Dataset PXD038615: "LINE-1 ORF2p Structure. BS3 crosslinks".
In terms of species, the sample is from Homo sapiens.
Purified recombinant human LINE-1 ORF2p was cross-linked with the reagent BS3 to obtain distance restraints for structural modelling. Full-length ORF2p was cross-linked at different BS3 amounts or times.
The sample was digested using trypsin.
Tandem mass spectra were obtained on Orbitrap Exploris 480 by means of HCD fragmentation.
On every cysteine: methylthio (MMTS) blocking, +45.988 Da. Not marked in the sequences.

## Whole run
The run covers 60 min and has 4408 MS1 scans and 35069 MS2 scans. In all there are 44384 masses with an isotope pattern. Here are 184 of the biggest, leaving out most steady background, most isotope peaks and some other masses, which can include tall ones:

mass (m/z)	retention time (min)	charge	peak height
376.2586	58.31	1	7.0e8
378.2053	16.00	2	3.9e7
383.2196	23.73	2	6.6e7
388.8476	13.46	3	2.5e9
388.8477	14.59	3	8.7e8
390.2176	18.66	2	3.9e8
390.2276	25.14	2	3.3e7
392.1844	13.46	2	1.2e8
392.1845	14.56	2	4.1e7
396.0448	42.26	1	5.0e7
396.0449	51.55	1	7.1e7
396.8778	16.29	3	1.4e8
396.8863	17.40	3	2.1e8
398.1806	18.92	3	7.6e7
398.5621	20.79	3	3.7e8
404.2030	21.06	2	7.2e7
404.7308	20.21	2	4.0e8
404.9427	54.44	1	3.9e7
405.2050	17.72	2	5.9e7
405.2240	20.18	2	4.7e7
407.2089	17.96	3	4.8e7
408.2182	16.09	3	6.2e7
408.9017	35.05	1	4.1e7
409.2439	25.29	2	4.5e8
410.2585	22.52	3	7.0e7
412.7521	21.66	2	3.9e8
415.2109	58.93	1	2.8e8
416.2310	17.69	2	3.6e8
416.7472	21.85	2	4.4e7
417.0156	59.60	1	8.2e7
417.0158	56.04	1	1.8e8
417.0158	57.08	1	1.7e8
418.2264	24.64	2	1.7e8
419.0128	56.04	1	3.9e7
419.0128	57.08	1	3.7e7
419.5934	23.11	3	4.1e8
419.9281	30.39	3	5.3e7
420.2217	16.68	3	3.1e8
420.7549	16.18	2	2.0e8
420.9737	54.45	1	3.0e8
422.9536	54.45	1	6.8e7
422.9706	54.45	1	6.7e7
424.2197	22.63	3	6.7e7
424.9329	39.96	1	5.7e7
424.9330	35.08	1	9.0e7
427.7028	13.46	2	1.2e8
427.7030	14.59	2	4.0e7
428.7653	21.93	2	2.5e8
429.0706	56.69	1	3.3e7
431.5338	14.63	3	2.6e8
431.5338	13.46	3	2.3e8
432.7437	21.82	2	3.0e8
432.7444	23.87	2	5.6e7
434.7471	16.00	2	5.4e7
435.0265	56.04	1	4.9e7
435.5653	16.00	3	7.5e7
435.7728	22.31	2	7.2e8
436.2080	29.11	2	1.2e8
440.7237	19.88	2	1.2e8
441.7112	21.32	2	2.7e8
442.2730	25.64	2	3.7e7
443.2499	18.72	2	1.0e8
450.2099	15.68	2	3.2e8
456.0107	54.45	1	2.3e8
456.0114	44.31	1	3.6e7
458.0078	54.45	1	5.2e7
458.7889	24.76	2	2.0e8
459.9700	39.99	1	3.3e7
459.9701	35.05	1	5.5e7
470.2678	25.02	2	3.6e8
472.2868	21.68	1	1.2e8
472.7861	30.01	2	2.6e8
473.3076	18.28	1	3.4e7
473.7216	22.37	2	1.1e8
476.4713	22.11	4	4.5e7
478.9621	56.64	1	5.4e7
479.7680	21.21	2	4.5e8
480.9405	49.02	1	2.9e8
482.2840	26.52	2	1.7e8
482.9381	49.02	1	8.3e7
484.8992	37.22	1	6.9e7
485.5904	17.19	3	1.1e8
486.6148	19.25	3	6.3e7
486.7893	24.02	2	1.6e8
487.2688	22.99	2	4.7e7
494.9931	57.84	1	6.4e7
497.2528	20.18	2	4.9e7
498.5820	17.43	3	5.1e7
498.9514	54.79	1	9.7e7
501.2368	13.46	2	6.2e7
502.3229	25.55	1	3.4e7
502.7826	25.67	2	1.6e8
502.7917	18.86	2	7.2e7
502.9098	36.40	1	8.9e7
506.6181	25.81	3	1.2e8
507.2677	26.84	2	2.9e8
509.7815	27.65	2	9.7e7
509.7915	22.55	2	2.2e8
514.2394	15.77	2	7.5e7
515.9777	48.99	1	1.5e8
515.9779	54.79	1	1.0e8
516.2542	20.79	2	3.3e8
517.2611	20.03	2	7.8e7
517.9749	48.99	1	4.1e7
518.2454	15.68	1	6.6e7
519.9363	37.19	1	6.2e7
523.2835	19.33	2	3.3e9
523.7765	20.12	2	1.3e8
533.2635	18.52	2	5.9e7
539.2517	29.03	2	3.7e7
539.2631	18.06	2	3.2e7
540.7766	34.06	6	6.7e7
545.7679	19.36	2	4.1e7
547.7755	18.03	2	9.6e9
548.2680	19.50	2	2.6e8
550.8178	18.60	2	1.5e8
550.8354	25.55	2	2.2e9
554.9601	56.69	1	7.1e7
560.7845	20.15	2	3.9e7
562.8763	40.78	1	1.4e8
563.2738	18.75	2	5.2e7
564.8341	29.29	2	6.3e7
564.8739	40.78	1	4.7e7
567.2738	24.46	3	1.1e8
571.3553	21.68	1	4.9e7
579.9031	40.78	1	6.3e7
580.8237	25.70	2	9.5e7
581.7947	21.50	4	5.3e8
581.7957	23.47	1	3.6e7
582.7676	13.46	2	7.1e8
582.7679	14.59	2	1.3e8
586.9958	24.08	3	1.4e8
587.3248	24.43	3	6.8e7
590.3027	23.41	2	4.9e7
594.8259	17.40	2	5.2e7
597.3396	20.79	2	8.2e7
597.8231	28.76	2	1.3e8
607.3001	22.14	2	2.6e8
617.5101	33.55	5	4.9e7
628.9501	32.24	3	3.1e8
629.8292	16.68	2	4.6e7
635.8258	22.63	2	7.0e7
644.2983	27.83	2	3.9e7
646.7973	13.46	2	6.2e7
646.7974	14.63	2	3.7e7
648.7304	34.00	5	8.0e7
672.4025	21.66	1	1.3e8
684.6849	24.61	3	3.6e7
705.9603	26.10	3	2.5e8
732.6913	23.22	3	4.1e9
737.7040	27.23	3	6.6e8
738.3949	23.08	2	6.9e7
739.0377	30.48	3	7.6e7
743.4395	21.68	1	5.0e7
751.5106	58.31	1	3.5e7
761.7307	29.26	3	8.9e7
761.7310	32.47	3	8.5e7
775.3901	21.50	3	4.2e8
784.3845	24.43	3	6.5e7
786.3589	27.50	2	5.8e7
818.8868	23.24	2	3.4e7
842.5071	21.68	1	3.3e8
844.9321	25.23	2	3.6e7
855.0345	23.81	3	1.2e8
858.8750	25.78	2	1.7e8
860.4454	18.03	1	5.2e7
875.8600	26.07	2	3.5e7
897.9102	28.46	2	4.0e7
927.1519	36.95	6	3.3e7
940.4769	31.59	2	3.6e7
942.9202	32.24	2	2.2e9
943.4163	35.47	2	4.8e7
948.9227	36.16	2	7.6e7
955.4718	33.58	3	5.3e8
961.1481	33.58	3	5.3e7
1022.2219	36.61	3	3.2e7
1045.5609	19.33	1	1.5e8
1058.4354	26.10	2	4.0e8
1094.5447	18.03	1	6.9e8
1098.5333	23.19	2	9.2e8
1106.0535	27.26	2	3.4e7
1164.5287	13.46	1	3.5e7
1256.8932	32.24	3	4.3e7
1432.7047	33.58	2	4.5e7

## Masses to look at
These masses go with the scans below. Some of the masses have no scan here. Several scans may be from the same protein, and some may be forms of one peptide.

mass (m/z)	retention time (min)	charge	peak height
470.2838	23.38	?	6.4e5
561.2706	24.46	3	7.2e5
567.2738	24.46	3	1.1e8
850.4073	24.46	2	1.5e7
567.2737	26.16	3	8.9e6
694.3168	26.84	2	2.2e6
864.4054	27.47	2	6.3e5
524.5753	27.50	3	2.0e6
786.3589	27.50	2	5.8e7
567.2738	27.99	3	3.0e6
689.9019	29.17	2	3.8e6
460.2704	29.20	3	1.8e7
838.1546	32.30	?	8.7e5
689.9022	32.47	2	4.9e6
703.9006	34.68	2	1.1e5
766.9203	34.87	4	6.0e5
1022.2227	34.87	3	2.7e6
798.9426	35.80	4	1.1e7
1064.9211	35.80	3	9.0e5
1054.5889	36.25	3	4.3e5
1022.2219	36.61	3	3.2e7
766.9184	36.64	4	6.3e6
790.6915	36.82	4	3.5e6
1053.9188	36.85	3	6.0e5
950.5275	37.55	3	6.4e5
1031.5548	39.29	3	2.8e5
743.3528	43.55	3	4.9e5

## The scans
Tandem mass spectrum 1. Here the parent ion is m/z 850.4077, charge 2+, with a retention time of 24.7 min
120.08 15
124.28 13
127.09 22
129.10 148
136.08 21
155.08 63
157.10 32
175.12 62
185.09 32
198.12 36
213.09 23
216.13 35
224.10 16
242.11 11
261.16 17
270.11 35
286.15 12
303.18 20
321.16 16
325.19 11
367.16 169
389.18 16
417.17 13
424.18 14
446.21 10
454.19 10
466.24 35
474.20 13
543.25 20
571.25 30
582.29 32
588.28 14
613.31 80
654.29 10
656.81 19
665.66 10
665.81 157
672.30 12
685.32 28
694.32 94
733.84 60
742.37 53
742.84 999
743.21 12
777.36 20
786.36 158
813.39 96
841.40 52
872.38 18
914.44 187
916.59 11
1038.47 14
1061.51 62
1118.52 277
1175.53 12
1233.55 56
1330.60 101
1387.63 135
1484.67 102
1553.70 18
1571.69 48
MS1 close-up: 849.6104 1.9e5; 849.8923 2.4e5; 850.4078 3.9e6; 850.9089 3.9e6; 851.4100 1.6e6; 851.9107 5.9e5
Assignment: KSPGPDGFTAEFYQR, 0.99
Source protein: LINE-1 retrotransposable element ORF2 protein (O00370)
Fragment annotation:
175.12 → y_1
303.18 → y_2
466.24 → y_3
613.31 → y_4
813.39 → y_6
914.44 → y_7
1061.51 → y_8
1118.52 → y_9
1233.55 → y_10
1330.60 → y_11
665.81 → y_11++
1387.63 → y_12
694.32 → y_12++
1484.67 → y_13
742.84 → y_13++
786.36 → y_14++
216.13 → b_2
582.29 → b_6
286.15 → y_2-NH3
656.81 → y_11-H2O++
685.32 → y_12-H2O++
733.84 → y_13-H2O++
1553.70 → y_14-H2O
777.36 → y_14-H2O++
198.12 → b_2-H2O
841.40 → parent-H2O++
127.09 → int PG-CO
155.08 → int PG
157.10 → int SP-CO
185.09 → int SP
213.09 → int PD
224.10 → int SPG-H2O
242.11 → int SPG
270.11 → int GPD
367.16 → int PGPD
417.17 → int PDGF
424.18 → int PGPDG
120.08 → F immonium
136.08 → Y immonium

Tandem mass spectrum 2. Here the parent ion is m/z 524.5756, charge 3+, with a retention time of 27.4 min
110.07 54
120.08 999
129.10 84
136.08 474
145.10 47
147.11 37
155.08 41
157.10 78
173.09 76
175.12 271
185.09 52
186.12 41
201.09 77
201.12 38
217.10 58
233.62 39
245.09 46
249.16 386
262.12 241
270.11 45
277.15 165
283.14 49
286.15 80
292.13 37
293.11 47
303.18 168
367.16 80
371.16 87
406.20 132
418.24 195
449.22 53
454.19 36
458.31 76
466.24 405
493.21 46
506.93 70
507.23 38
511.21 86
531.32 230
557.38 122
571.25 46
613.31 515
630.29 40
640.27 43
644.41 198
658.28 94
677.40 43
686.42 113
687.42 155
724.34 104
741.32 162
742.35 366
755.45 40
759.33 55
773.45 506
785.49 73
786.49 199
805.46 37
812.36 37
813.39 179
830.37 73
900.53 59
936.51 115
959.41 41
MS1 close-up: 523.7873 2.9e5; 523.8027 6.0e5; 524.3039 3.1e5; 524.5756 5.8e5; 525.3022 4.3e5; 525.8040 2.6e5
Relative to scan 1, the neutral mass is about 128.10 Da lighter. Shared peaks include that scan's y_1, y_2, y_3, y_4 and y_6. Moved by the same mass: that scan's b_6 to 454.19 (b_5 here).
Assignment: SPGPDGFTAEFYQR, 0.99
Source protein: LINE-1 retrotransposable element ORF2 protein (O00370)
Fragment annotation:
175.12 → y_1
303.18 → y_2
466.24 → y_3
233.62 → y_3++
613.31 → y_4
742.35 → y_5
813.39 → y_6
185.09 → b_2
454.19 → b_5
511.21 → b_6
658.28 → b_7
759.33 → b_8
830.37 → b_9
959.41 → b_10
286.15 → y_2-NH3
449.22 → y_3-NH3
724.34 → y_5-H2O
493.21 → b_6-H2O
640.27 → b_7-H2O
741.32 → b_8-H2O
812.36 → b_9-H2O
157.10 → a_2
630.29 → a_7
145.10 → int TA-CO
155.08 → int PG
173.09 → int TA
201.09 → int AE
270.11 → int GPD
292.13 → int YQ
367.16 → int PGPD
571.25 → int PGPDGF
120.08 → F immonium
136.08 → Y immonium

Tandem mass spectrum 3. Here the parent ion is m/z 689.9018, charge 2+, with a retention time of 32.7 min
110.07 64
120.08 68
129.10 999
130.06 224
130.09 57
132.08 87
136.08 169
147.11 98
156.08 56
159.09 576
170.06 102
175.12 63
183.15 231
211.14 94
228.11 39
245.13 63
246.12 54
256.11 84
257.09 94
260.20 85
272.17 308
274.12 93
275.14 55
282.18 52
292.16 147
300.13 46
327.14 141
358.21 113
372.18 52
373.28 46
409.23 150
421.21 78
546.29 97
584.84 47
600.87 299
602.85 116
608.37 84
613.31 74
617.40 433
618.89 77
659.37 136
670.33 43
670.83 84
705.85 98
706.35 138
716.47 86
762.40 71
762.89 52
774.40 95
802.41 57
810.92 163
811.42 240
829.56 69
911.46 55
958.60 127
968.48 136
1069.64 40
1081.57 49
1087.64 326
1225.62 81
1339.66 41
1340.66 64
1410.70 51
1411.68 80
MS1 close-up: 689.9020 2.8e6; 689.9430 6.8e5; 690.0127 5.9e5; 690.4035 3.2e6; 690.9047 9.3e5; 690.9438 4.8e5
Assignment: YKEELVPFLLK, 0.99
Source protein: LINE-1 retrotransposable element ORF2 protein (O00370)
Fragment annotation:
147.11 → y_1
260.20 → y_2
373.28 → y_3
617.40 → y_5
716.47 → y_6
829.56 → y_7
958.60 → y_8
1087.64 → y_9
608.37 → y_10++
292.16 → b_2
421.21 → b_3
762.40 → b_6
129.10 → y_1-H2O
130.09 → y_1-NH3
275.14 → b_2-NH3
358.21 → int PFL
372.18 → int EEL
120.08 → F immonium
136.08 → Y immonium

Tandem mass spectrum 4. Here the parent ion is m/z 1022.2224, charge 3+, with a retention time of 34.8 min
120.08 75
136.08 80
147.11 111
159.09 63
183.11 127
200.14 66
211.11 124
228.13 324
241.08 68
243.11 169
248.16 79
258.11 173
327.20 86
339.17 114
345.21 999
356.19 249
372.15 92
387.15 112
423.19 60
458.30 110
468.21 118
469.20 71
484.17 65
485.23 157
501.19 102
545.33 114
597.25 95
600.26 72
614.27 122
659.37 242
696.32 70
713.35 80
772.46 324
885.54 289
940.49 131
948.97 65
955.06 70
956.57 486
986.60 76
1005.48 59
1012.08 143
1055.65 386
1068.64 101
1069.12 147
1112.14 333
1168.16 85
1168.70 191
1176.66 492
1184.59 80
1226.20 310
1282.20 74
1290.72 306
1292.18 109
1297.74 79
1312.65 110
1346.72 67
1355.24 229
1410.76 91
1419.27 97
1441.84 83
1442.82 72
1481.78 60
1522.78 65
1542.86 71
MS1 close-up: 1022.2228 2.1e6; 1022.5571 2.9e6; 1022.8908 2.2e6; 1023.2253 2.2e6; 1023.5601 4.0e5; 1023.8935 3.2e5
Assignment: LNQEEVESLNRPITGSEIVAIINSLPTK, 0.99
Source protein: LINE-1 retrotransposable element ORF2 protein (O00370)
Fragment annotation:
147.11 → y_1
248.16 → y_2
345.21 → y_3
458.30 → y_4
545.33 → y_5
659.37 → y_6
772.46 → y_7
885.54 → y_8
956.57 → y_9
1055.65 → y_10
1542.86 → y_15
955.06 → y_18++
1012.08 → y_19++
1112.14 → y_21++
1176.66 → y_22++
1226.20 → y_23++
1290.72 → y_24++
1355.24 → y_25++
1419.27 → y_26++
228.13 → b_2
356.19 → b_3
485.23 → b_4
614.27 → b_5
713.35 → b_6
1312.65 → b_11
1522.78 → b_13
948.97 → b_17++
327.20 → y_3-H2O
1282.20 → y_24-NH3++
1346.72 → y_25-NH3++
1410.76 → y_26-NH3++
211.11 → b_2-NH3
339.17 → b_3-NH3
468.21 → b_4-NH3
597.25 → b_5-NH3
696.32 → b_6-NH3
200.14 → a_2
243.11 → int NQ
258.11 → int QE
372.15 → int NQE
501.19 → int NQEE

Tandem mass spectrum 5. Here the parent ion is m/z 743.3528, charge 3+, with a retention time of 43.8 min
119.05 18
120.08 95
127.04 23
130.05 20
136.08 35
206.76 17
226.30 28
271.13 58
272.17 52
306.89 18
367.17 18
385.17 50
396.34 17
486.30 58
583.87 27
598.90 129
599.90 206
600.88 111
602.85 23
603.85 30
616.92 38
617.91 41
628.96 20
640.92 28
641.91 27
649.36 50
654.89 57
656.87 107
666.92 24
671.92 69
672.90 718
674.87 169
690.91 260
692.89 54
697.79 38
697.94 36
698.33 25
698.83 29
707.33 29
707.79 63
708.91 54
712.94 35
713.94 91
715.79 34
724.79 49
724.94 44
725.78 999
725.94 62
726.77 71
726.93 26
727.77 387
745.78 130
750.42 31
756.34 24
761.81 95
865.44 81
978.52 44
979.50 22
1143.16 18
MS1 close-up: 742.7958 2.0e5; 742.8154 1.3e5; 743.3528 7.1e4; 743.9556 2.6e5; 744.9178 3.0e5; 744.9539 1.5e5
Assignment: [Formyl]-LENLEEMDTFLDTYTLPR, 0.40
Source protein: LINE-1 retrotransposable element ORF2 protein (O00370), if the peptide is right
Fragment annotation:
272.17 → y_2
486.30 → y_4
649.36 → y_5
750.42 → y_6
865.44 → y_7
978.52 → y_8
271.13 → b_2
385.17 → b_3
756.34 → b_6
367.17 → b_3-H2O
120.08 → F immonium
136.08 → Y immonium

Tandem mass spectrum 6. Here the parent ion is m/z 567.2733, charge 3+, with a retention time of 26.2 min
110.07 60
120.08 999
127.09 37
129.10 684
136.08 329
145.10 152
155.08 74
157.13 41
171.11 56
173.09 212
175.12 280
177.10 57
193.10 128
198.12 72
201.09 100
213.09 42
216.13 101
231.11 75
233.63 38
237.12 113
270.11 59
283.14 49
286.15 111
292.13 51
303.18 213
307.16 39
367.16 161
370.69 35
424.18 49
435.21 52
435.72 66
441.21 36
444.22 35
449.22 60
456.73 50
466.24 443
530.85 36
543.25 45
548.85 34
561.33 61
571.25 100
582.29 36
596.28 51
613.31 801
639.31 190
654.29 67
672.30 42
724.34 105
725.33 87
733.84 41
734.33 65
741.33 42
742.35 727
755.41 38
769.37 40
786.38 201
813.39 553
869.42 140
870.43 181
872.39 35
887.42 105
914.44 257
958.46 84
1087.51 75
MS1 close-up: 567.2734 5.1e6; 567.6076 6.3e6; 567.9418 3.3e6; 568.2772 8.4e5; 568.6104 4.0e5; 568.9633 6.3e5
The same neutral mass as scan 1, in a different charge state. Shared peaks include scan 1's b_2, b_6, y_1, y_2, y_3, y_4, y_6 and y_7.
Assignment: KSPGPDGFTAEFYQR, 0.99
Source protein: LINE-1 retrotransposable element ORF2 protein (O00370)
Fragment annotation:
175.12 → y_1
303.18 → y_2
466.24 → y_3
233.63 → y_3++
613.31 → y_4
307.16 → y_4++
742.35 → y_5
813.39 → y_6
914.44 → y_7
216.13 → b_2
582.29 → b_6
639.31 → b_7
786.38 → b_8
887.42 → b_9
444.22 → b_9++
958.46 → b_10
1087.51 → b_11
286.15 → y_2-NH3
449.22 → y_3-NH3
596.28 → y_4-NH3
724.34 → y_5-H2O
733.84 → y_13-H2O++
734.33 → y_13-NH3++
198.12 → b_2-H2O
869.42 → b_9-H2O
435.21 → b_9-H2O++
127.09 → int PG-CO
145.10 → int TA-CO
155.08 → int PG
173.09 → int TA
201.09 → int AE
213.09 → int PD
270.11 → int GPD
292.13 → int YQ
367.16 → int PGPD
424.18 → int PGPDG
571.25 → int PGPDGF
120.08 → F immonium
136.08 → Y immonium

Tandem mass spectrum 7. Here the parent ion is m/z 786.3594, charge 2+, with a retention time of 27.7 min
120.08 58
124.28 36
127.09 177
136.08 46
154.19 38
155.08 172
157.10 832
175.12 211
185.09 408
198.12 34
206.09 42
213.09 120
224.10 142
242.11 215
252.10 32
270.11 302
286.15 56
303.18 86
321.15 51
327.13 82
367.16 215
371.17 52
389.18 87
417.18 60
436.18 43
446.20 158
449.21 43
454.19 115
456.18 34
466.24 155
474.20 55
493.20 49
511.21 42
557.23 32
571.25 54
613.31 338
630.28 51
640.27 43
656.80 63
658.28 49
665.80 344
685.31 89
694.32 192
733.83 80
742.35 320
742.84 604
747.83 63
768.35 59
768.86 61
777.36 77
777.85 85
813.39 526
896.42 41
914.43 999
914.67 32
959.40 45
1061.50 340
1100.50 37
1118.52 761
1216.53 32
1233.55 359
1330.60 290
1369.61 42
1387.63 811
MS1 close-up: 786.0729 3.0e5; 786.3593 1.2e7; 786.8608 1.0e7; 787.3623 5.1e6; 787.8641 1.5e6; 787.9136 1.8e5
The same neutral mass as scan 2, at another charge and at about the same time. The peaks in common include that scan's b_7, b_10, y_1, y_2, y_3, y_4, y_5 and y_6.
Assignment: SPGPDGFTAEFYQR, 0.99
Source protein: LINE-1 retrotransposable element ORF2 protein (O00370)
Fragment annotation:
175.12 → y_1
303.18 → y_2
466.24 → y_3
613.31 → y_4
742.35 → y_5
813.39 → y_6
914.43 → y_7
1061.50 → y_8
1118.52 → y_9
1233.55 → y_10
1330.60 → y_11
665.80 → y_11++
1387.63 → y_12
694.32 → y_12++
742.84 → y_13++
185.09 → b_2
242.11 → b_3
454.19 → b_5
511.21 → b_6
658.28 → b_7
959.40 → b_10
286.15 → y_2-NH3
449.21 → y_3-NH3
896.42 → y_7-H2O
1216.53 → y_10-NH3
656.80 → y_11-H2O++
1369.61 → y_12-H2O
685.31 → y_12-H2O++
733.83 → y_13-H2O++
224.10 → b_3-H2O
321.15 → b_4-H2O
436.18 → b_5-H2O
493.20 → b_6-H2O
640.27 → b_7-H2O
157.10 → a_2
630.28 → a_7
777.36 → parent-H2O++
777.85 → parent-NH3++
127.09 → int PG-CO
155.08 → int PG
213.09 → int PD
270.11 → int GPD
327.13 → int GPDG
367.16 → int PGPD
417.18 → int PDGF
571.25 → int PGPDGF
120.08 → F immonium
136.08 → Y immonium

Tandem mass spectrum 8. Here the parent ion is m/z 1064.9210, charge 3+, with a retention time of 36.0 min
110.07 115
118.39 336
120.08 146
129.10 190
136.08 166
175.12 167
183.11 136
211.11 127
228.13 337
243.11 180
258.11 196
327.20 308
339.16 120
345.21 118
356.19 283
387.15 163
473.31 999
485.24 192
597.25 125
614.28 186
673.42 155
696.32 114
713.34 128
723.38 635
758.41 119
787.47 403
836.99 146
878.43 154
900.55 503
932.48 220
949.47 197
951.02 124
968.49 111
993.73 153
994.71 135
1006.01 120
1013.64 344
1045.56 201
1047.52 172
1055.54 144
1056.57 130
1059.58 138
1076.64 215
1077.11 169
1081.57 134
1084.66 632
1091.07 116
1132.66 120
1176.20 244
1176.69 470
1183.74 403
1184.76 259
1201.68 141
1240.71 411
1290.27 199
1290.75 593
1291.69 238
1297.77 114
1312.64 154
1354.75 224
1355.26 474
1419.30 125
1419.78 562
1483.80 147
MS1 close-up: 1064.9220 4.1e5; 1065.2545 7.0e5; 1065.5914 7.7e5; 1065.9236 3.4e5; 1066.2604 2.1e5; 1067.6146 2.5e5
Compared with scan 4, the neutral mass is about 128.10 Da heavier. Recurring here: that scan's b_2, b_3, b_4, b_5, b_6 and b_11. Moved by the same mass: that scan's y_3 to 473.31 (y_4 here), y_5 to 673.42 (y_6 here), y_6 to 787.47 (y_7 here), y_7 to 900.55 (y_8 here), y_8 to 1013.64 (y_9 here).
Assignment: LNQEEVESLNRPITGSEIVAIINSLPTKK, 0.99
Source protein: LINE-1 retrotransposable element ORF2 protein (O00370)
Fragment annotation:
473.31 → y_4
673.42 → y_6
787.47 → y_7
900.55 → y_8
1013.64 → y_9
1084.66 → y_10
1183.74 → y_11
1132.66 → y_21++
1176.20 → y_22++
1240.71 → y_23++
1354.75 → y_25++
1419.30 → y_26++
228.13 → b_2
356.19 → b_3
485.24 → b_4
614.28 → b_5
713.34 → b_6
1312.64 → b_11
129.10 → y_1-H2O
211.11 → b_2-NH3
339.16 → b_3-NH3
597.25 → b_5-NH3
696.32 → b_6-NH3
1081.57 → b_20-H2O++
243.11 → int NQ
258.11 → int QE
327.20 → int PTK
387.15 → int QEE
1355.26 → y_25++ M+1

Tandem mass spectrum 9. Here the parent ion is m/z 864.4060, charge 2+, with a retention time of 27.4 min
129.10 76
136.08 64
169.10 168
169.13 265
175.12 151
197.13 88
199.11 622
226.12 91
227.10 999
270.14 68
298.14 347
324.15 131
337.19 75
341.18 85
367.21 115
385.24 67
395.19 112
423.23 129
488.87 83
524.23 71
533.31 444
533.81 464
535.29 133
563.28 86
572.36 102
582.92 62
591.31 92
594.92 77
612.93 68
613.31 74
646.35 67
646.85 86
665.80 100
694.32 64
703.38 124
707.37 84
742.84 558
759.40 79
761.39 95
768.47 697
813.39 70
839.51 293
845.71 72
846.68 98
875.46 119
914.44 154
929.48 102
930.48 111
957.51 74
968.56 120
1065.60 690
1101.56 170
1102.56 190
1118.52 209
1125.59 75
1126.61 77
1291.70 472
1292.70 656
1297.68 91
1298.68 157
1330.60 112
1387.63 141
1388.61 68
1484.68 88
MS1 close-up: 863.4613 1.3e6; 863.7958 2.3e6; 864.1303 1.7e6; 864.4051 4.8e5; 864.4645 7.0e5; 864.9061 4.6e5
Assignment: K[Formyl]SPGPDGFTAEFYQR, 0.40 / KS[Formyl]PGPDGFTAEFYQR, 0.40 / [Formyl]-KSPGPDGFTAEFYQR, 0.10
The site of the modification is ambiguous.
Source protein: LINE-1 retrotransposable element ORF2 protein (O00370)
Fragment annotation for the first candidate:
175.12 → y_1
613.31 → y_4
813.39 → y_6
914.44 → y_7
1118.52 → y_9
1330.60 → y_11
665.80 → y_11++
1387.63 → y_12
694.32 → y_12++
1484.68 → y_13
742.84 → y_13++
341.18 → b_3
226.12 → b_2-H2O
227.10 → b_2-NH3
324.15 → b_3-NH3
129.10 → a_1
136.08 → Y immonium

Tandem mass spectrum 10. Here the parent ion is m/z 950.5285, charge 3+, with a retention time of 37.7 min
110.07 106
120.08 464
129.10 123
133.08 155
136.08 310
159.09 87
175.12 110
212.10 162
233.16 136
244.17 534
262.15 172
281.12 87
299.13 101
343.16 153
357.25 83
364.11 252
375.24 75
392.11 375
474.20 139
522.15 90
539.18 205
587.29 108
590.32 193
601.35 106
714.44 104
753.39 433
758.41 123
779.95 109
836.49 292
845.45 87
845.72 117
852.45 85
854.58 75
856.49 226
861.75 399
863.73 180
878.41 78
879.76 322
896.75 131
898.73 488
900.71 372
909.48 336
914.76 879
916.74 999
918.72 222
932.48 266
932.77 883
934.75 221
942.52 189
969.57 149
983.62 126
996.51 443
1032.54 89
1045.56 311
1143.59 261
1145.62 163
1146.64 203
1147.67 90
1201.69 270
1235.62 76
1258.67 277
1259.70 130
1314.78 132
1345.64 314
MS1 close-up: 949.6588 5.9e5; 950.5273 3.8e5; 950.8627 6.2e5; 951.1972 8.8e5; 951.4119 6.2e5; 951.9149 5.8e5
Assignment: LFQSIEKEGILPNSFYEASIILIPK, 0.70
Source protein: LINE-1 retrotransposable element ORF2 protein (O00370), if the peptide is right
Fragment annotation:
244.17 → y_2
357.25 → y_3
854.58 → y_8
983.62 → y_9
1032.54 → b_9
1145.62 → b_10
852.45 → b_15++
129.10 → y_1-H2O
233.16 → a_2
120.08 → F immonium
136.08 → Y immonium

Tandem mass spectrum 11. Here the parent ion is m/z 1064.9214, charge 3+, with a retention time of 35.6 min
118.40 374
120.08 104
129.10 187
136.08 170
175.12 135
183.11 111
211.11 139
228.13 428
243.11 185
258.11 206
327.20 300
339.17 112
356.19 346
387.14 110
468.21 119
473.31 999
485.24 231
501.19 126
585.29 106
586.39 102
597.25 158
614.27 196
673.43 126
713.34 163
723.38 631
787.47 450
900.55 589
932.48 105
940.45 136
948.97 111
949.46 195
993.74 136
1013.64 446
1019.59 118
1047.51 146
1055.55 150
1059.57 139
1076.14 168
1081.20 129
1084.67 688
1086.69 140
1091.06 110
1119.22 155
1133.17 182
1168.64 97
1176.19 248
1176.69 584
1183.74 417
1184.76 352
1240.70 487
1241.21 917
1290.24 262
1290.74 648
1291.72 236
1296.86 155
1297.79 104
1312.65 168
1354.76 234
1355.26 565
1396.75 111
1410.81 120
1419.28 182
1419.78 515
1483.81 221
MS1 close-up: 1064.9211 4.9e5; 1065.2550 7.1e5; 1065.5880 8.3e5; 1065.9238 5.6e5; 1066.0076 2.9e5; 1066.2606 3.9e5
Same precursor as scan 8 and at about the same time. Shared peaks include scan 8's y_8, y_9, y_10, y_11, y_22++, y_23++, y_25++ and y_26++.
Assignment: LNQEEVESLNRPITGSEIVAIINSLPTKK, 0.99
Source protein: LINE-1 retrotransposable element ORF2 protein (O00370)
Fragment annotation:
473.31 → y_4
586.39 → y_5
673.43 → y_6
787.47 → y_7
900.55 → y_8
1013.64 → y_9
1084.67 → y_10
1183.74 → y_11
1076.14 → y_20++
1176.19 → y_22++
1240.70 → y_23++
1290.24 → y_24++
1354.76 → y_25++
1419.28 → y_26++
228.13 → b_2
356.19 → b_3
485.24 → b_4
614.27 → b_5
713.34 → b_6
1312.65 → b_11
948.97 → b_17++
129.10 → y_1-H2O
211.11 → b_2-NH3
339.17 → b_3-NH3
468.21 → b_4-NH3
597.25 → b_5-NH3
940.45 → b_17-NH3++
243.11 → int NQ
258.11 → int QE
327.20 → int PTK
501.19 → int NQEE
585.29 → int PITGSE
1176.69 → y_22++ M+1
1241.21 → y_23++ M+1
1290.74 → y_24++ M+1
1355.26 → y_25++ M+1
1419.78 → y_26++ M+1

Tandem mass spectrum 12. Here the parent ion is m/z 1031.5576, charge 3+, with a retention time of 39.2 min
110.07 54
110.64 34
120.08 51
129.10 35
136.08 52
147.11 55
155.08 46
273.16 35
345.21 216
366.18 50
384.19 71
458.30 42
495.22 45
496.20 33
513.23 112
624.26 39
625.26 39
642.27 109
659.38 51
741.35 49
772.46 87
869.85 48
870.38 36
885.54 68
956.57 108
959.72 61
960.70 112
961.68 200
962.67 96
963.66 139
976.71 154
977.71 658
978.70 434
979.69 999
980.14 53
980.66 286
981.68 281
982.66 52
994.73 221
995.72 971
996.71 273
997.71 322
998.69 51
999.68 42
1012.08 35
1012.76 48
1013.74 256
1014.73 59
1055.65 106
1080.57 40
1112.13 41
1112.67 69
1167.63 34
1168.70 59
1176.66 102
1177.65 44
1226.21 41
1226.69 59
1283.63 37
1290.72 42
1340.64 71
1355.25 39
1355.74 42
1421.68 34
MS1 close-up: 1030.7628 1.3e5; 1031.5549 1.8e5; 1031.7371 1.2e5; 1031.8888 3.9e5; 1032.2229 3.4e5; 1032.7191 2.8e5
Against scan 4, the neutral mass is about 28.01 Da heavier. The peaks in common include that scan's y_9, y_10, y_19++, y_21++, y_22++, y_23++, y_24++ and y_25++. Shifted by that mass: scan 4's b_4 to 513.23, b_5 to 642.27, b_6 to 741.35, b_11 to 1340.64.
Assignment: [Formyl]-LNQEEVESLNRPITGSEIVAIINSLPTK, 0.60
Source protein: LINE-1 retrotransposable element ORF2 protein (O00370), if the peptide is right
Fragment annotation:
147.11 → y_1
345.21 → y_3
458.30 → y_4
659.38 → y_6
772.46 → y_7
885.54 → y_8
956.57 → y_9
1055.65 → y_10
1012.08 → y_19++
1112.13 → y_21++
1176.66 → y_22++
1226.21 → y_23++
1290.72 → y_24++
1355.25 → y_25++
384.19 → b_3
513.23 → b_4
642.27 → b_5
741.35 → b_6
870.38 → b_7
1340.64 → b_11
129.10 → y_1-H2O
366.18 → b_3-H2O
495.22 → b_4-H2O
496.20 → b_4-NH3
624.26 → b_5-H2O
625.26 → b_5-NH3

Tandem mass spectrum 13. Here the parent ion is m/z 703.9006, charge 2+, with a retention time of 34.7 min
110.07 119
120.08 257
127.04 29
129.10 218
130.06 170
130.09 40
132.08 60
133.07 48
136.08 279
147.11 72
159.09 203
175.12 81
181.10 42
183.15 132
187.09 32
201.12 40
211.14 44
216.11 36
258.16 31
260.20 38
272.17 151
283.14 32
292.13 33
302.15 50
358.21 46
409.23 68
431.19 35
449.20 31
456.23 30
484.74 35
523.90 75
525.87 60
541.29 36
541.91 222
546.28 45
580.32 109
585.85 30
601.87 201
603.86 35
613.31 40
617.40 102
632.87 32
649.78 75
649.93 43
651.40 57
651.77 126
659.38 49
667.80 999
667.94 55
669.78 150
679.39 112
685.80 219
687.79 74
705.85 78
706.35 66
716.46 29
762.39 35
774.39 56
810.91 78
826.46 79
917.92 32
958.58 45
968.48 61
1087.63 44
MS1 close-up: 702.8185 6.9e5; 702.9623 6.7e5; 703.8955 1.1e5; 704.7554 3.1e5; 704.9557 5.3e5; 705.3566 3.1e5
Against scan 3, this peptide measures about 28.00 Da heavier. Shared peaks include scan 3's y_1, y_2, y_5, y_6, y_8 and y_9. Shifted by that mass: scan 3's b_3 to 449.20.
Assignment: [Formyl]-YKEELVPFLLK, 0.75
Source protein: LINE-1 retrotransposable element ORF2 protein (O00370), if the peptide is right
Fragment annotation:
147.11 → y_1
260.20 → y_2
617.40 → y_5
716.46 → y_6
958.58 → y_8
1087.63 → y_9
449.20 → b_3
129.10 → y_1-H2O
130.09 → y_1-NH3
302.15 → b_2-H2O
431.19 → b_3-H2O
120.08 → F immonium
136.08 → Y immonium

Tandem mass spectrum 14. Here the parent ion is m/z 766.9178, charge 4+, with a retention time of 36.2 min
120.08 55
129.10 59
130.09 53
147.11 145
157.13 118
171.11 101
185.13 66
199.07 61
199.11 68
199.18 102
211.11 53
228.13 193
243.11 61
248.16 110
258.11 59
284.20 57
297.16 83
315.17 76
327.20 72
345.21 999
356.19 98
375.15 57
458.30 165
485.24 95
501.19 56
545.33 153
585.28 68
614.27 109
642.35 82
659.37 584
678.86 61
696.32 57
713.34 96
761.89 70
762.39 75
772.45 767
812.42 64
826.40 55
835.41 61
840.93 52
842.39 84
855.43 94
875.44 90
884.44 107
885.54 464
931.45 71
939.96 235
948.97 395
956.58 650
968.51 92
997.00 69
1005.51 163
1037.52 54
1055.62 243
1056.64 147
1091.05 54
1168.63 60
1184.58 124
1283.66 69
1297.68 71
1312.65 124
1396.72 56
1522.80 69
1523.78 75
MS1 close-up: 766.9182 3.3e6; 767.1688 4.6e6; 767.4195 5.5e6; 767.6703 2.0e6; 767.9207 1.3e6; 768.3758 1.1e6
Same neutral mass as scan 4, in a different charge state. Shared peaks include that scan's y_2, y_3, y_4, y_5, y_6, y_7, y_8 and y_9.
Assignment: LNQEEVESLNRPITGSEIVAIINSLPTK, 0.99
Source protein: LINE-1 retrotransposable element ORF2 protein (O00370)
Fragment annotation:
147.11 → y_1
248.16 → y_2
345.21 → y_3
458.30 → y_4
545.33 → y_5
659.37 → y_6
772.45 → y_7
885.54 → y_8
956.58 → y_9
228.13 → b_2
356.19 → b_3
485.24 → b_4
614.27 → b_5
713.34 → b_6
842.39 → b_7
1312.65 → b_11
761.89 → b_13++
812.42 → b_14++
840.93 → b_15++
884.44 → b_16++
948.97 → b_17++
1005.51 → b_18++
129.10 → y_1-H2O
130.09 → y_1-NH3
327.20 → y_3-H2O
642.35 → y_6-NH3
211.11 → b_2-NH3
696.32 → b_6-NH3
875.44 → b_16-H2O++
939.96 → b_17-H2O++
997.00 → b_18-NH3++
157.13 → int AI-CO
171.11 → int VA
185.13 → int AI
199.11 → int PT
243.11 → int NQ
258.11 → int QE
284.20 → int IVA
297.16 → int SLN-H2O
315.17 → int SLN
375.15 → int TGSE
501.19 → int NQEE
585.28 → int PITGSE
762.39 → b_13++ M+1

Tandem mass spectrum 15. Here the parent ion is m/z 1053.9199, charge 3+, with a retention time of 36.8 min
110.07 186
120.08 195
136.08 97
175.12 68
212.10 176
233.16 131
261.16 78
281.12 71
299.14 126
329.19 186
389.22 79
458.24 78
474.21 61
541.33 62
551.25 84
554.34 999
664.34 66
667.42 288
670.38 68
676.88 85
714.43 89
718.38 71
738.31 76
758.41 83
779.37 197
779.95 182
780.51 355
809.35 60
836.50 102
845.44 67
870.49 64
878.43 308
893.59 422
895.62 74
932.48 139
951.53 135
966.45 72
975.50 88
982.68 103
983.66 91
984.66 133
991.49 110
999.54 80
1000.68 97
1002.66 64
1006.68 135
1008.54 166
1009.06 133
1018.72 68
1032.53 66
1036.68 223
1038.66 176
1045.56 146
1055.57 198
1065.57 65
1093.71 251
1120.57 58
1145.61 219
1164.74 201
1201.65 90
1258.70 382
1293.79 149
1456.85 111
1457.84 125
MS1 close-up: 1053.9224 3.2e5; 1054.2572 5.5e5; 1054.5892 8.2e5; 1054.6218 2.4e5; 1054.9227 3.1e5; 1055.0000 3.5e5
Assignment: LFQSIEKEGILPNSFYEASIILIPKPGR, 0.99
Source protein: LINE-1 retrotransposable element ORF2 protein (O00370)
Fragment annotation:
175.12 → y_1
329.19 → y_3
554.34 → y_5
667.42 → y_6
780.51 → y_7
893.59 → y_8
1006.68 → y_9
1093.71 → y_10
1164.74 → y_11
1293.79 → y_12
1456.85 → y_13
951.53 → y_17++
261.16 → b_2
389.22 → b_3
718.38 → b_6
975.50 → b_8
1032.53 → b_9
1145.61 → b_10
1258.70 → b_11
999.54 → y_18-NH3++
458.24 → b_4-H2O
233.16 → a_2
212.10 → int PN
281.12 → int PNS-H2O
299.14 → int PNS
738.31 → int PNSFYE
120.08 → F immonium
136.08 → Y immonium

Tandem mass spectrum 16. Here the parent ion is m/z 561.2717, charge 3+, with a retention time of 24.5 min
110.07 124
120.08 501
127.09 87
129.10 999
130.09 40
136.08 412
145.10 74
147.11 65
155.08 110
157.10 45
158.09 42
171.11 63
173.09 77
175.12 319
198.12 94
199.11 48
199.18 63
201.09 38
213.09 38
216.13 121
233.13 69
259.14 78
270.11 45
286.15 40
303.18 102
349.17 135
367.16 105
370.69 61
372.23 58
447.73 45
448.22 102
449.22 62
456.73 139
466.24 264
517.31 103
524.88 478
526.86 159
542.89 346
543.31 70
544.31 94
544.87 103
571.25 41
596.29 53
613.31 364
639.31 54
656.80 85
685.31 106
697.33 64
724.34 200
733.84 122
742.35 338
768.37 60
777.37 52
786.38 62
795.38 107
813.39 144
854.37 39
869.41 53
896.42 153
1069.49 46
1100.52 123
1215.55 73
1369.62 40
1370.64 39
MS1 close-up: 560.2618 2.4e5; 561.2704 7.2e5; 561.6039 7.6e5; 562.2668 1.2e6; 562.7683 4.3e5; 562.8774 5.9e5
Compared with scan 6, the neutral mass is about 18.00 Da lighter. Shared peaks include that scan's b_7, b_8, y_1, y_2, y_3, y_4, y_5 and y_6. Moved by the same mass: that scan's b_9 to 869.41, b_11 to 1069.49, y_7 to 896.42.
Assignment: KSPGPDGFT[Dehydrated]AEFYQR, 0.90
Source protein: LINE-1 retrotransposable element ORF2 protein (O00370)
Fragment annotation:
175.12 → y_1
303.18 → y_2
466.24 → y_3
613.31 → y_4
742.35 → y_5
813.39 → y_6
896.42 → y_7
1100.52 → y_9
1215.55 → y_10
656.80 → y_11++
1369.62 → y_12
685.31 → y_12++
733.84 → y_13++
216.13 → b_2
157.10 → b_3++
639.31 → b_7
786.38 → b_8
869.41 → b_9
1069.49 → b_11
158.09 → y_1-NH3
286.15 → y_2-NH3
449.22 → y_3-NH3
596.29 → y_4-NH3
724.34 → y_5-H2O
795.38 → y_6-H2O
198.12 → b_2-H2O
199.11 → b_2-NH3
768.37 → b_8-H2O
127.09 → int PG-CO
155.08 → int PG
173.09 → int AE-CO
201.09 → int AE
213.09 → int PD
270.11 → int GPD
367.16 → int PGPD
571.25 → int PGPDGF
120.08 → F immonium
136.08 → Y immonium

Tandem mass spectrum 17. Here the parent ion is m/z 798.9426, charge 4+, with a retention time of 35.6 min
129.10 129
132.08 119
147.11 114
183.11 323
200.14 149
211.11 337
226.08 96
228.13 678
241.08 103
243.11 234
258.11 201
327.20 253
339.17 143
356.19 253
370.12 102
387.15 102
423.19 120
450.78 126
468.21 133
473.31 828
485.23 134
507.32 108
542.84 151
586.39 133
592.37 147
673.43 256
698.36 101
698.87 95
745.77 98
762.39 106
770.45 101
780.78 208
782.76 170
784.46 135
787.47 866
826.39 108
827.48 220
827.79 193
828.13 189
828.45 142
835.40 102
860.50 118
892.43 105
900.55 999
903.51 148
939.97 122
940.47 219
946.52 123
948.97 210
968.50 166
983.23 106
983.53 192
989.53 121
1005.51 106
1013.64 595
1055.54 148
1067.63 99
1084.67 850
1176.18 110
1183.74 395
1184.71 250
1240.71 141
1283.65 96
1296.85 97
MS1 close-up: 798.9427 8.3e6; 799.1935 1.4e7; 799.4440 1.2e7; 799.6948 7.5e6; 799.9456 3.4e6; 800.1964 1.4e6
Same neutral mass as scan 8, in a different charge state and at about the same time. Recurring here: that scan's y_6, y_7, y_8, y_9, y_10, y_11, y_22++ and y_23++.
Assignment: LNQEEVESLNRPITGSEIVAIINSLPTKK, 0.99
Source protein: LINE-1 retrotransposable element ORF2 protein (O00370)
Fragment annotation:
147.11 → y_1
473.31 → y_4
586.39 → y_5
673.43 → y_6
787.47 → y_7
900.55 → y_8
450.78 → y_8++
1013.64 → y_9
507.32 → y_9++
1084.67 → y_10
542.84 → y_10++
1183.74 → y_11
592.37 → y_11++
1176.18 → y_22++
784.46 → y_22+++
1240.71 → y_23++
827.48 → y_23+++
860.50 → y_24+++
903.51 → y_25+++
946.52 → y_26+++
228.13 → b_2
356.19 → b_3
485.23 → b_4
948.97 → b_17++
1005.51 → b_18++
129.10 → y_1-H2O
770.45 → y_7-NH3
211.11 → b_2-NH3
339.17 → b_3-NH3
468.21 → b_4-NH3
939.97 → b_17-H2O++
200.14 → a_2
243.11 → int NQ
258.11 → int QE
327.20 → int PTK
940.47 → b_17-H2O++ M+1

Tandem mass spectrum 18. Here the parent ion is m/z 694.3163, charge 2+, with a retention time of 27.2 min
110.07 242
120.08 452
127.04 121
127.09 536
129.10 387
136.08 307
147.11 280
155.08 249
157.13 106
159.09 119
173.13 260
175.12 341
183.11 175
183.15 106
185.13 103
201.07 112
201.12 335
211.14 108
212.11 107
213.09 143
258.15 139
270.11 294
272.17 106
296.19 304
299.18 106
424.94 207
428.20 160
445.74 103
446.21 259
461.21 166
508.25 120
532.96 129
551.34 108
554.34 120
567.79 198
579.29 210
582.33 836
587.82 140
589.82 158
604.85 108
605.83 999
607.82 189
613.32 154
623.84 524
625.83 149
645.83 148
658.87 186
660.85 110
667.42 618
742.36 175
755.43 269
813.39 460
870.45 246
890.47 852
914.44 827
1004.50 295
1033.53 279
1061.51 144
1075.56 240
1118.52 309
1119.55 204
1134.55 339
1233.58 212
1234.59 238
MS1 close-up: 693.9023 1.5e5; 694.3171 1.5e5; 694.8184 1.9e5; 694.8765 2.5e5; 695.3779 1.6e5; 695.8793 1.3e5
Relative to scan 7, this peptide measures about 184.09 Da lighter. The peaks in common include scan 7's y_1, y_4, y_5, y_6, y_7, y_8, y_9 and y_10. Shifted by that mass: that scan's b_5 to 270.11 (b_3 here).
Assignment: GPDGFTAEFYQR, 0.99
Source protein: LINE-1 retrotransposable element ORF2 protein (O00370)
Fragment annotation:
175.12 → y_1
613.32 → y_4
742.36 → y_5
813.39 → y_6
914.44 → y_7
1061.51 → y_8
1118.52 → y_9
1233.58 → y_10
155.08 → b_2
270.11 → b_3
127.09 → a_2
120.08 → F immonium
136.08 → Y immonium
1234.59 → y_10 M+1

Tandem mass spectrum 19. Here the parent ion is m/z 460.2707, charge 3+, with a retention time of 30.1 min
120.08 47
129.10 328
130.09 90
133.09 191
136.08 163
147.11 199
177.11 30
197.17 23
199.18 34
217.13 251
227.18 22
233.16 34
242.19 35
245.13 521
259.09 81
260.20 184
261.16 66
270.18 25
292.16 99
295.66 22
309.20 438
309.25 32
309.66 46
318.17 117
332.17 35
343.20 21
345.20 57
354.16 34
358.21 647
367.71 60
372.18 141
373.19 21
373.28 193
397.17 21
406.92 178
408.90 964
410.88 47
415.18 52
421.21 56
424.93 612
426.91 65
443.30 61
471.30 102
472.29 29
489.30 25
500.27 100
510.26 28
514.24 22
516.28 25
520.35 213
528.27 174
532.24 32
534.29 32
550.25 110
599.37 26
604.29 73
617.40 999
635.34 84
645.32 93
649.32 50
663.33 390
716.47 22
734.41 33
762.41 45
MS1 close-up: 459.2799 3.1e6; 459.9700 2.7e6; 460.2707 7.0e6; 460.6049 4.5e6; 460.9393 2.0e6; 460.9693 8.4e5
The same neutral mass as scan 3, in a different charge state, but 3 min earlier. Shared peaks include scan 3's b_2, b_3, b_6, y_1, y_2, y_3, y_5 and y_6.
Assignment: YKEELVPFLLK, 0.99
Source protein: LINE-1 retrotransposable element ORF2 protein (O00370)
Fragment annotation:
147.11 → y_1
260.20 → y_2
373.28 → y_3
520.35 → y_4
617.40 → y_5
309.20 → y_5++
716.47 → y_6
292.16 → b_2
421.21 → b_3
550.25 → b_4
663.33 → b_5
332.17 → b_5++
762.41 → b_6
129.10 → y_1-H2O
130.09 → y_1-NH3
242.19 → y_2-H2O
599.37 → y_10-H2O++
532.24 → b_4-H2O
645.32 → b_5-H2O
635.34 → a_5
354.16 → int EEL-H2O
358.21 → int PFL
372.18 → int EEL
500.27 → int KEEL
120.08 → F immonium
136.08 → Y immonium

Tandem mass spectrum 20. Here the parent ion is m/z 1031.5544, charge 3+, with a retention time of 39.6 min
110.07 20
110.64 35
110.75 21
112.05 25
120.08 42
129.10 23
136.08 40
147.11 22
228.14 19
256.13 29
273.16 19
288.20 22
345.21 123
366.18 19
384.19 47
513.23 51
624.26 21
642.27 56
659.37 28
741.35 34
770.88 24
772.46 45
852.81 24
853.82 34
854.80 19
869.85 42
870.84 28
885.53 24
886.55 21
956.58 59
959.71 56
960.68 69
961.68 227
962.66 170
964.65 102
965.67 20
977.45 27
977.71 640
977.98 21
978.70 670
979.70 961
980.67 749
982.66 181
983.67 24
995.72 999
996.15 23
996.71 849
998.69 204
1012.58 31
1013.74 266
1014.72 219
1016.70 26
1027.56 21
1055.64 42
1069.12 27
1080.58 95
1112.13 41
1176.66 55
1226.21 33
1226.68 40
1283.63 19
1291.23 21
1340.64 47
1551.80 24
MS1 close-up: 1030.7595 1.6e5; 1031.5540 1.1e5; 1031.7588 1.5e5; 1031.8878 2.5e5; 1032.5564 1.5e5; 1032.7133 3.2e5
Assignment: [Formyl]-LNQEEVESLNRPITGSEIVAIINSLPTK, 0.35
Source protein: LINE-1 retrotransposable element ORF2 protein (O00370), if the peptide is right
Fragment annotation:
147.11 → y_1
345.21 → y_3
659.37 → y_6
772.46 → y_7
885.53 → y_8
956.58 → y_9
1055.64 → y_10
1112.13 → y_21++
1176.66 → y_22++
1226.21 → y_23++
256.13 → b_2
384.19 → b_3
513.23 → b_4
642.27 → b_5
741.35 → b_6
1340.64 → b_11
129.10 → y_1-H2O
366.18 → b_3-H2O
624.26 → b_5-H2O
228.14 → a_2

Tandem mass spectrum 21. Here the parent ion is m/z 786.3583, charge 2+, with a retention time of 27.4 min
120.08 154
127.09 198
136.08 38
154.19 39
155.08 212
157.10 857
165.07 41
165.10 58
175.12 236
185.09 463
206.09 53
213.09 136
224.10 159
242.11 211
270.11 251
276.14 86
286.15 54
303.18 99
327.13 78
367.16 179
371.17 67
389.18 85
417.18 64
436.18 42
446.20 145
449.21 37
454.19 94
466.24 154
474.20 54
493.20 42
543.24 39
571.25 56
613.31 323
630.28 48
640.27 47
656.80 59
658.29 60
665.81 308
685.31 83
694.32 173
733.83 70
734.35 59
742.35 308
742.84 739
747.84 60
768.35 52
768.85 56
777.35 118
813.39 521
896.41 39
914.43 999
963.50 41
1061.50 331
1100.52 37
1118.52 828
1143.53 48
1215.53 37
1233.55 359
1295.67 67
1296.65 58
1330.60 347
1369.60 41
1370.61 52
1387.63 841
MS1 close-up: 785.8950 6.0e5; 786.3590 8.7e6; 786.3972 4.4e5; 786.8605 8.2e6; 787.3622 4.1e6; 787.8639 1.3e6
Same precursor as scan 7 and at about the same time. Recurring here: that scan's y_8, y_9, y_10, y_11, y_11++, y_12, y_12++ and y_13++.
Assignment: SPGPDGFTAEFYQR, 0.99
Source protein: LINE-1 retrotransposable element ORF2 protein (O00370)
Fragment annotation:
175.12 → y_1
303.18 → y_2
466.24 → y_3
613.31 → y_4
742.35 → y_5
813.39 → y_6
914.43 → y_7
1061.50 → y_8
1118.52 → y_9
1233.55 → y_10
1330.60 → y_11
665.81 → y_11++
1387.63 → y_12
694.32 → y_12++
742.84 → y_13++
185.09 → b_2
242.11 → b_3
454.19 → b_5
286.15 → y_2-NH3
449.21 → y_3-NH3
1100.52 → y_9-H2O
1215.53 → y_10-H2O
656.80 → y_11-H2O++
1370.61 → y_12-NH3
685.31 → y_12-H2O++
733.83 → y_13-H2O++
224.10 → b_3-H2O
436.18 → b_5-H2O
493.20 → b_6-H2O
640.27 → b_7-H2O
157.10 → a_2
777.35 → parent-H2O++
127.09 → int PG-CO
155.08 → int PG
213.09 → int PD
270.11 → int GPD
327.13 → int GPDG
367.16 → int PGPD
417.18 → int PDGF
571.25 → int PGPDGF
120.08 → F immonium
136.08 → Y immonium

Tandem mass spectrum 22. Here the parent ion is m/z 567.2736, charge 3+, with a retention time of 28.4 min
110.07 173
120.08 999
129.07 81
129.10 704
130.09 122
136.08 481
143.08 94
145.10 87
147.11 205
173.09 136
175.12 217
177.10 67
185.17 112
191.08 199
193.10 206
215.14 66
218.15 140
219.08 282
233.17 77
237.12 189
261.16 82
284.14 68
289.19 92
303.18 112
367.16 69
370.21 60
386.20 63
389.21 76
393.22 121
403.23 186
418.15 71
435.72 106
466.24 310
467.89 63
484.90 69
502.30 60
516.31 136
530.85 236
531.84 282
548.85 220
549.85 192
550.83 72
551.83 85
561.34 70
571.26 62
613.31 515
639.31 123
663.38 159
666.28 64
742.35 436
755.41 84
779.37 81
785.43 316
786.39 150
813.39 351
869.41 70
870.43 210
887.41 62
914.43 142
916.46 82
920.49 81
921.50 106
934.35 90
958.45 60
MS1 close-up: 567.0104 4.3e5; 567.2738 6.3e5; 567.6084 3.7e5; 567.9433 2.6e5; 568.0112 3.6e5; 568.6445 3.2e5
The same precursor as scan 6, but 2 min later. The peaks in common include that scan's b_10, y_1, y_2, y_3, y_4, y_5, y_6 and y_7.
Assignment: KSPGPDGFTAEFYQR, 0.99
Source protein: LINE-1 retrotransposable element ORF2 protein (O00370)
Fragment annotation:
175.12 → y_1
303.18 → y_2
466.24 → y_3
613.31 → y_4
742.35 → y_5
813.39 → y_6
914.43 → y_7
370.21 → b_4
639.31 → b_7
887.41 → b_9
958.45 → b_10
869.41 → b_9-H2O
367.16 → int PGPD
120.08 → F immonium
136.08 → Y immonium

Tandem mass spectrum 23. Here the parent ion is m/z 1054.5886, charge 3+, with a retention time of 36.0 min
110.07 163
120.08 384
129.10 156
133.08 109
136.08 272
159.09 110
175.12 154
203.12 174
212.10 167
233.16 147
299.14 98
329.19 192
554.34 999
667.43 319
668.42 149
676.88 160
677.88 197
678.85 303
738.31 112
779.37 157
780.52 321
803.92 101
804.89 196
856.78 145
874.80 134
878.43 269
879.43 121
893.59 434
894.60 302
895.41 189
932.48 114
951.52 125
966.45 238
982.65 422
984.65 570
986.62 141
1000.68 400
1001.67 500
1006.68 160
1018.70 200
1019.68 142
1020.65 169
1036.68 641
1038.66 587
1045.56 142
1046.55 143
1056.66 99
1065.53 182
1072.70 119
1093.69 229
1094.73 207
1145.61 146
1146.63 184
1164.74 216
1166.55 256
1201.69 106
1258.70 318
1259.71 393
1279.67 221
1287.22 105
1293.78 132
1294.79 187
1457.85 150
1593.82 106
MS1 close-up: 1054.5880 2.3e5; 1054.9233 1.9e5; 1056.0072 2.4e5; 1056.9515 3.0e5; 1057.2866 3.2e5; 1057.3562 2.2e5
Assignment: LFQSIEKEGILPNSFYEASIILIPKPGR at M+2, 0.90
Source protein: LINE-1 retrotransposable element ORF2 protein (O00370)
Fragment annotation:
175.12 → y_1
329.19 → y_3
554.34 → y_5
667.43 → y_6
780.52 → y_7
893.59 → y_8
1006.68 → y_9
1093.69 → y_10
1164.74 → y_11
1293.78 → y_12
951.52 → y_17++
1145.61 → b_10
1258.70 → b_11
233.16 → a_2
299.14 → int PNS
738.31 → int PNSFYE
120.08 → F immonium
136.08 → Y immonium
1294.79 → y_12 M+1

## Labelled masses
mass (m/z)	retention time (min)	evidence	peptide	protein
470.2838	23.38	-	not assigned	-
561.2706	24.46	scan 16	KSPGPDGFT[Dehydrated]AEFYQR	LINE-1 retrotransposable element ORF2 protein (O00370)
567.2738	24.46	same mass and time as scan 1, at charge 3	KSPGPDGFTAEFYQR	LINE-1 retrotransposable element ORF2 protein (O00370)
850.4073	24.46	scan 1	KSPGPDGFTAEFYQR	LINE-1 retrotransposable element ORF2 protein (O00370)
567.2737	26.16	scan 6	KSPGPDGFTAEFYQR	LINE-1 retrotransposable element ORF2 protein (O00370)
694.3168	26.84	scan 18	GPDGFTAEFYQR	LINE-1 retrotransposable element ORF2 protein (O00370)
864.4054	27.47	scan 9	K[Formyl]SPGPDGFTAEFYQR (site uncertain)	LINE-1 retrotransposable element ORF2 protein (O00370)
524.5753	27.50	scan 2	SPGPDGFTAEFYQR	LINE-1 retrotransposable element ORF2 protein (O00370)
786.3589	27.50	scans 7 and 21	SPGPDGFTAEFYQR	LINE-1 retrotransposable element ORF2 protein (O00370)
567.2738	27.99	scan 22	KSPGPDGFTAEFYQR	LINE-1 retrotransposable element ORF2 protein (O00370)
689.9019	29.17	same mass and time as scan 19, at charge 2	YKEELVPFLLK	LINE-1 retrotransposable element ORF2 protein (O00370)
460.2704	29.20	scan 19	YKEELVPFLLK	LINE-1 retrotransposable element ORF2 protein (O00370)
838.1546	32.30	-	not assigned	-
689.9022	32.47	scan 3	YKEELVPFLLK	LINE-1 retrotransposable element ORF2 protein (O00370)
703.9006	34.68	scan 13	[Formyl]-YKEELVPFLLK (uncertain)	LINE-1 retrotransposable element ORF2 protein (O00370), if the peptide is right
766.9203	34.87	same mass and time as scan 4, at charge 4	LNQEEVESLNRPITGSEIVAIINSLPTK	LINE-1 retrotransposable element ORF2 protein (O00370)
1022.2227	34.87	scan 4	LNQEEVESLNRPITGSEIVAIINSLPTK	LINE-1 retrotransposable element ORF2 protein (O00370)
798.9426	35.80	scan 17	LNQEEVESLNRPITGSEIVAIINSLPTKK	LINE-1 retrotransposable element ORF2 protein (O00370)
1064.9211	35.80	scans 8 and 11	LNQEEVESLNRPITGSEIVAIINSLPTKK	LINE-1 retrotransposable element ORF2 protein (O00370)
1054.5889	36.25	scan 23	LFQSIEKEGILPNSFYEASIILIPKPGR at M+2	LINE-1 retrotransposable element ORF2 protein (O00370)
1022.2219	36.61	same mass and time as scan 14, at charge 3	LNQEEVESLNRPITGSEIVAIINSLPTK	LINE-1 retrotransposable element ORF2 protein (O00370)
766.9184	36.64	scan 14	LNQEEVESLNRPITGSEIVAIINSLPTK	LINE-1 retrotransposable element ORF2 protein (O00370)
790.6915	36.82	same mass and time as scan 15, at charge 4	LFQSIEKEGILPNSFYEASIILIPKPGR	LINE-1 retrotransposable element ORF2 protein (O00370)
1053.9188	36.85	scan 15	LFQSIEKEGILPNSFYEASIILIPKPGR	LINE-1 retrotransposable element ORF2 protein (O00370)
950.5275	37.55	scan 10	LFQSIEKEGILPNSFYEASIILIPK (uncertain)	LINE-1 retrotransposable element ORF2 protein (O00370), if the peptide is right
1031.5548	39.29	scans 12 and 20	[Formyl]-LNQEEVESLNRPITGSEIVAIINSLPTK (uncertain)	LINE-1 retrotransposable element ORF2 protein (O00370), if the peptide is right
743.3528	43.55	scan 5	[Formyl]-LENLEEMDTFLDTYTLPR (only a guess)	LINE-1 retrotransposable element ORF2 protein (O00370), if the peptide is right

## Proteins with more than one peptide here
- Scans 1, 2, 3, 4, 6, 7, 8, 9, 11, 14, 15, 16, 17, 18, 19, 21, 22 and 23: 7 peptides of LINE-1 retrotransposable element ORF2 protein (O00370). These scans cover residues 441-522 of its 1275 residues. Scans 5, 10, 12, 13 and 20 may belong here too.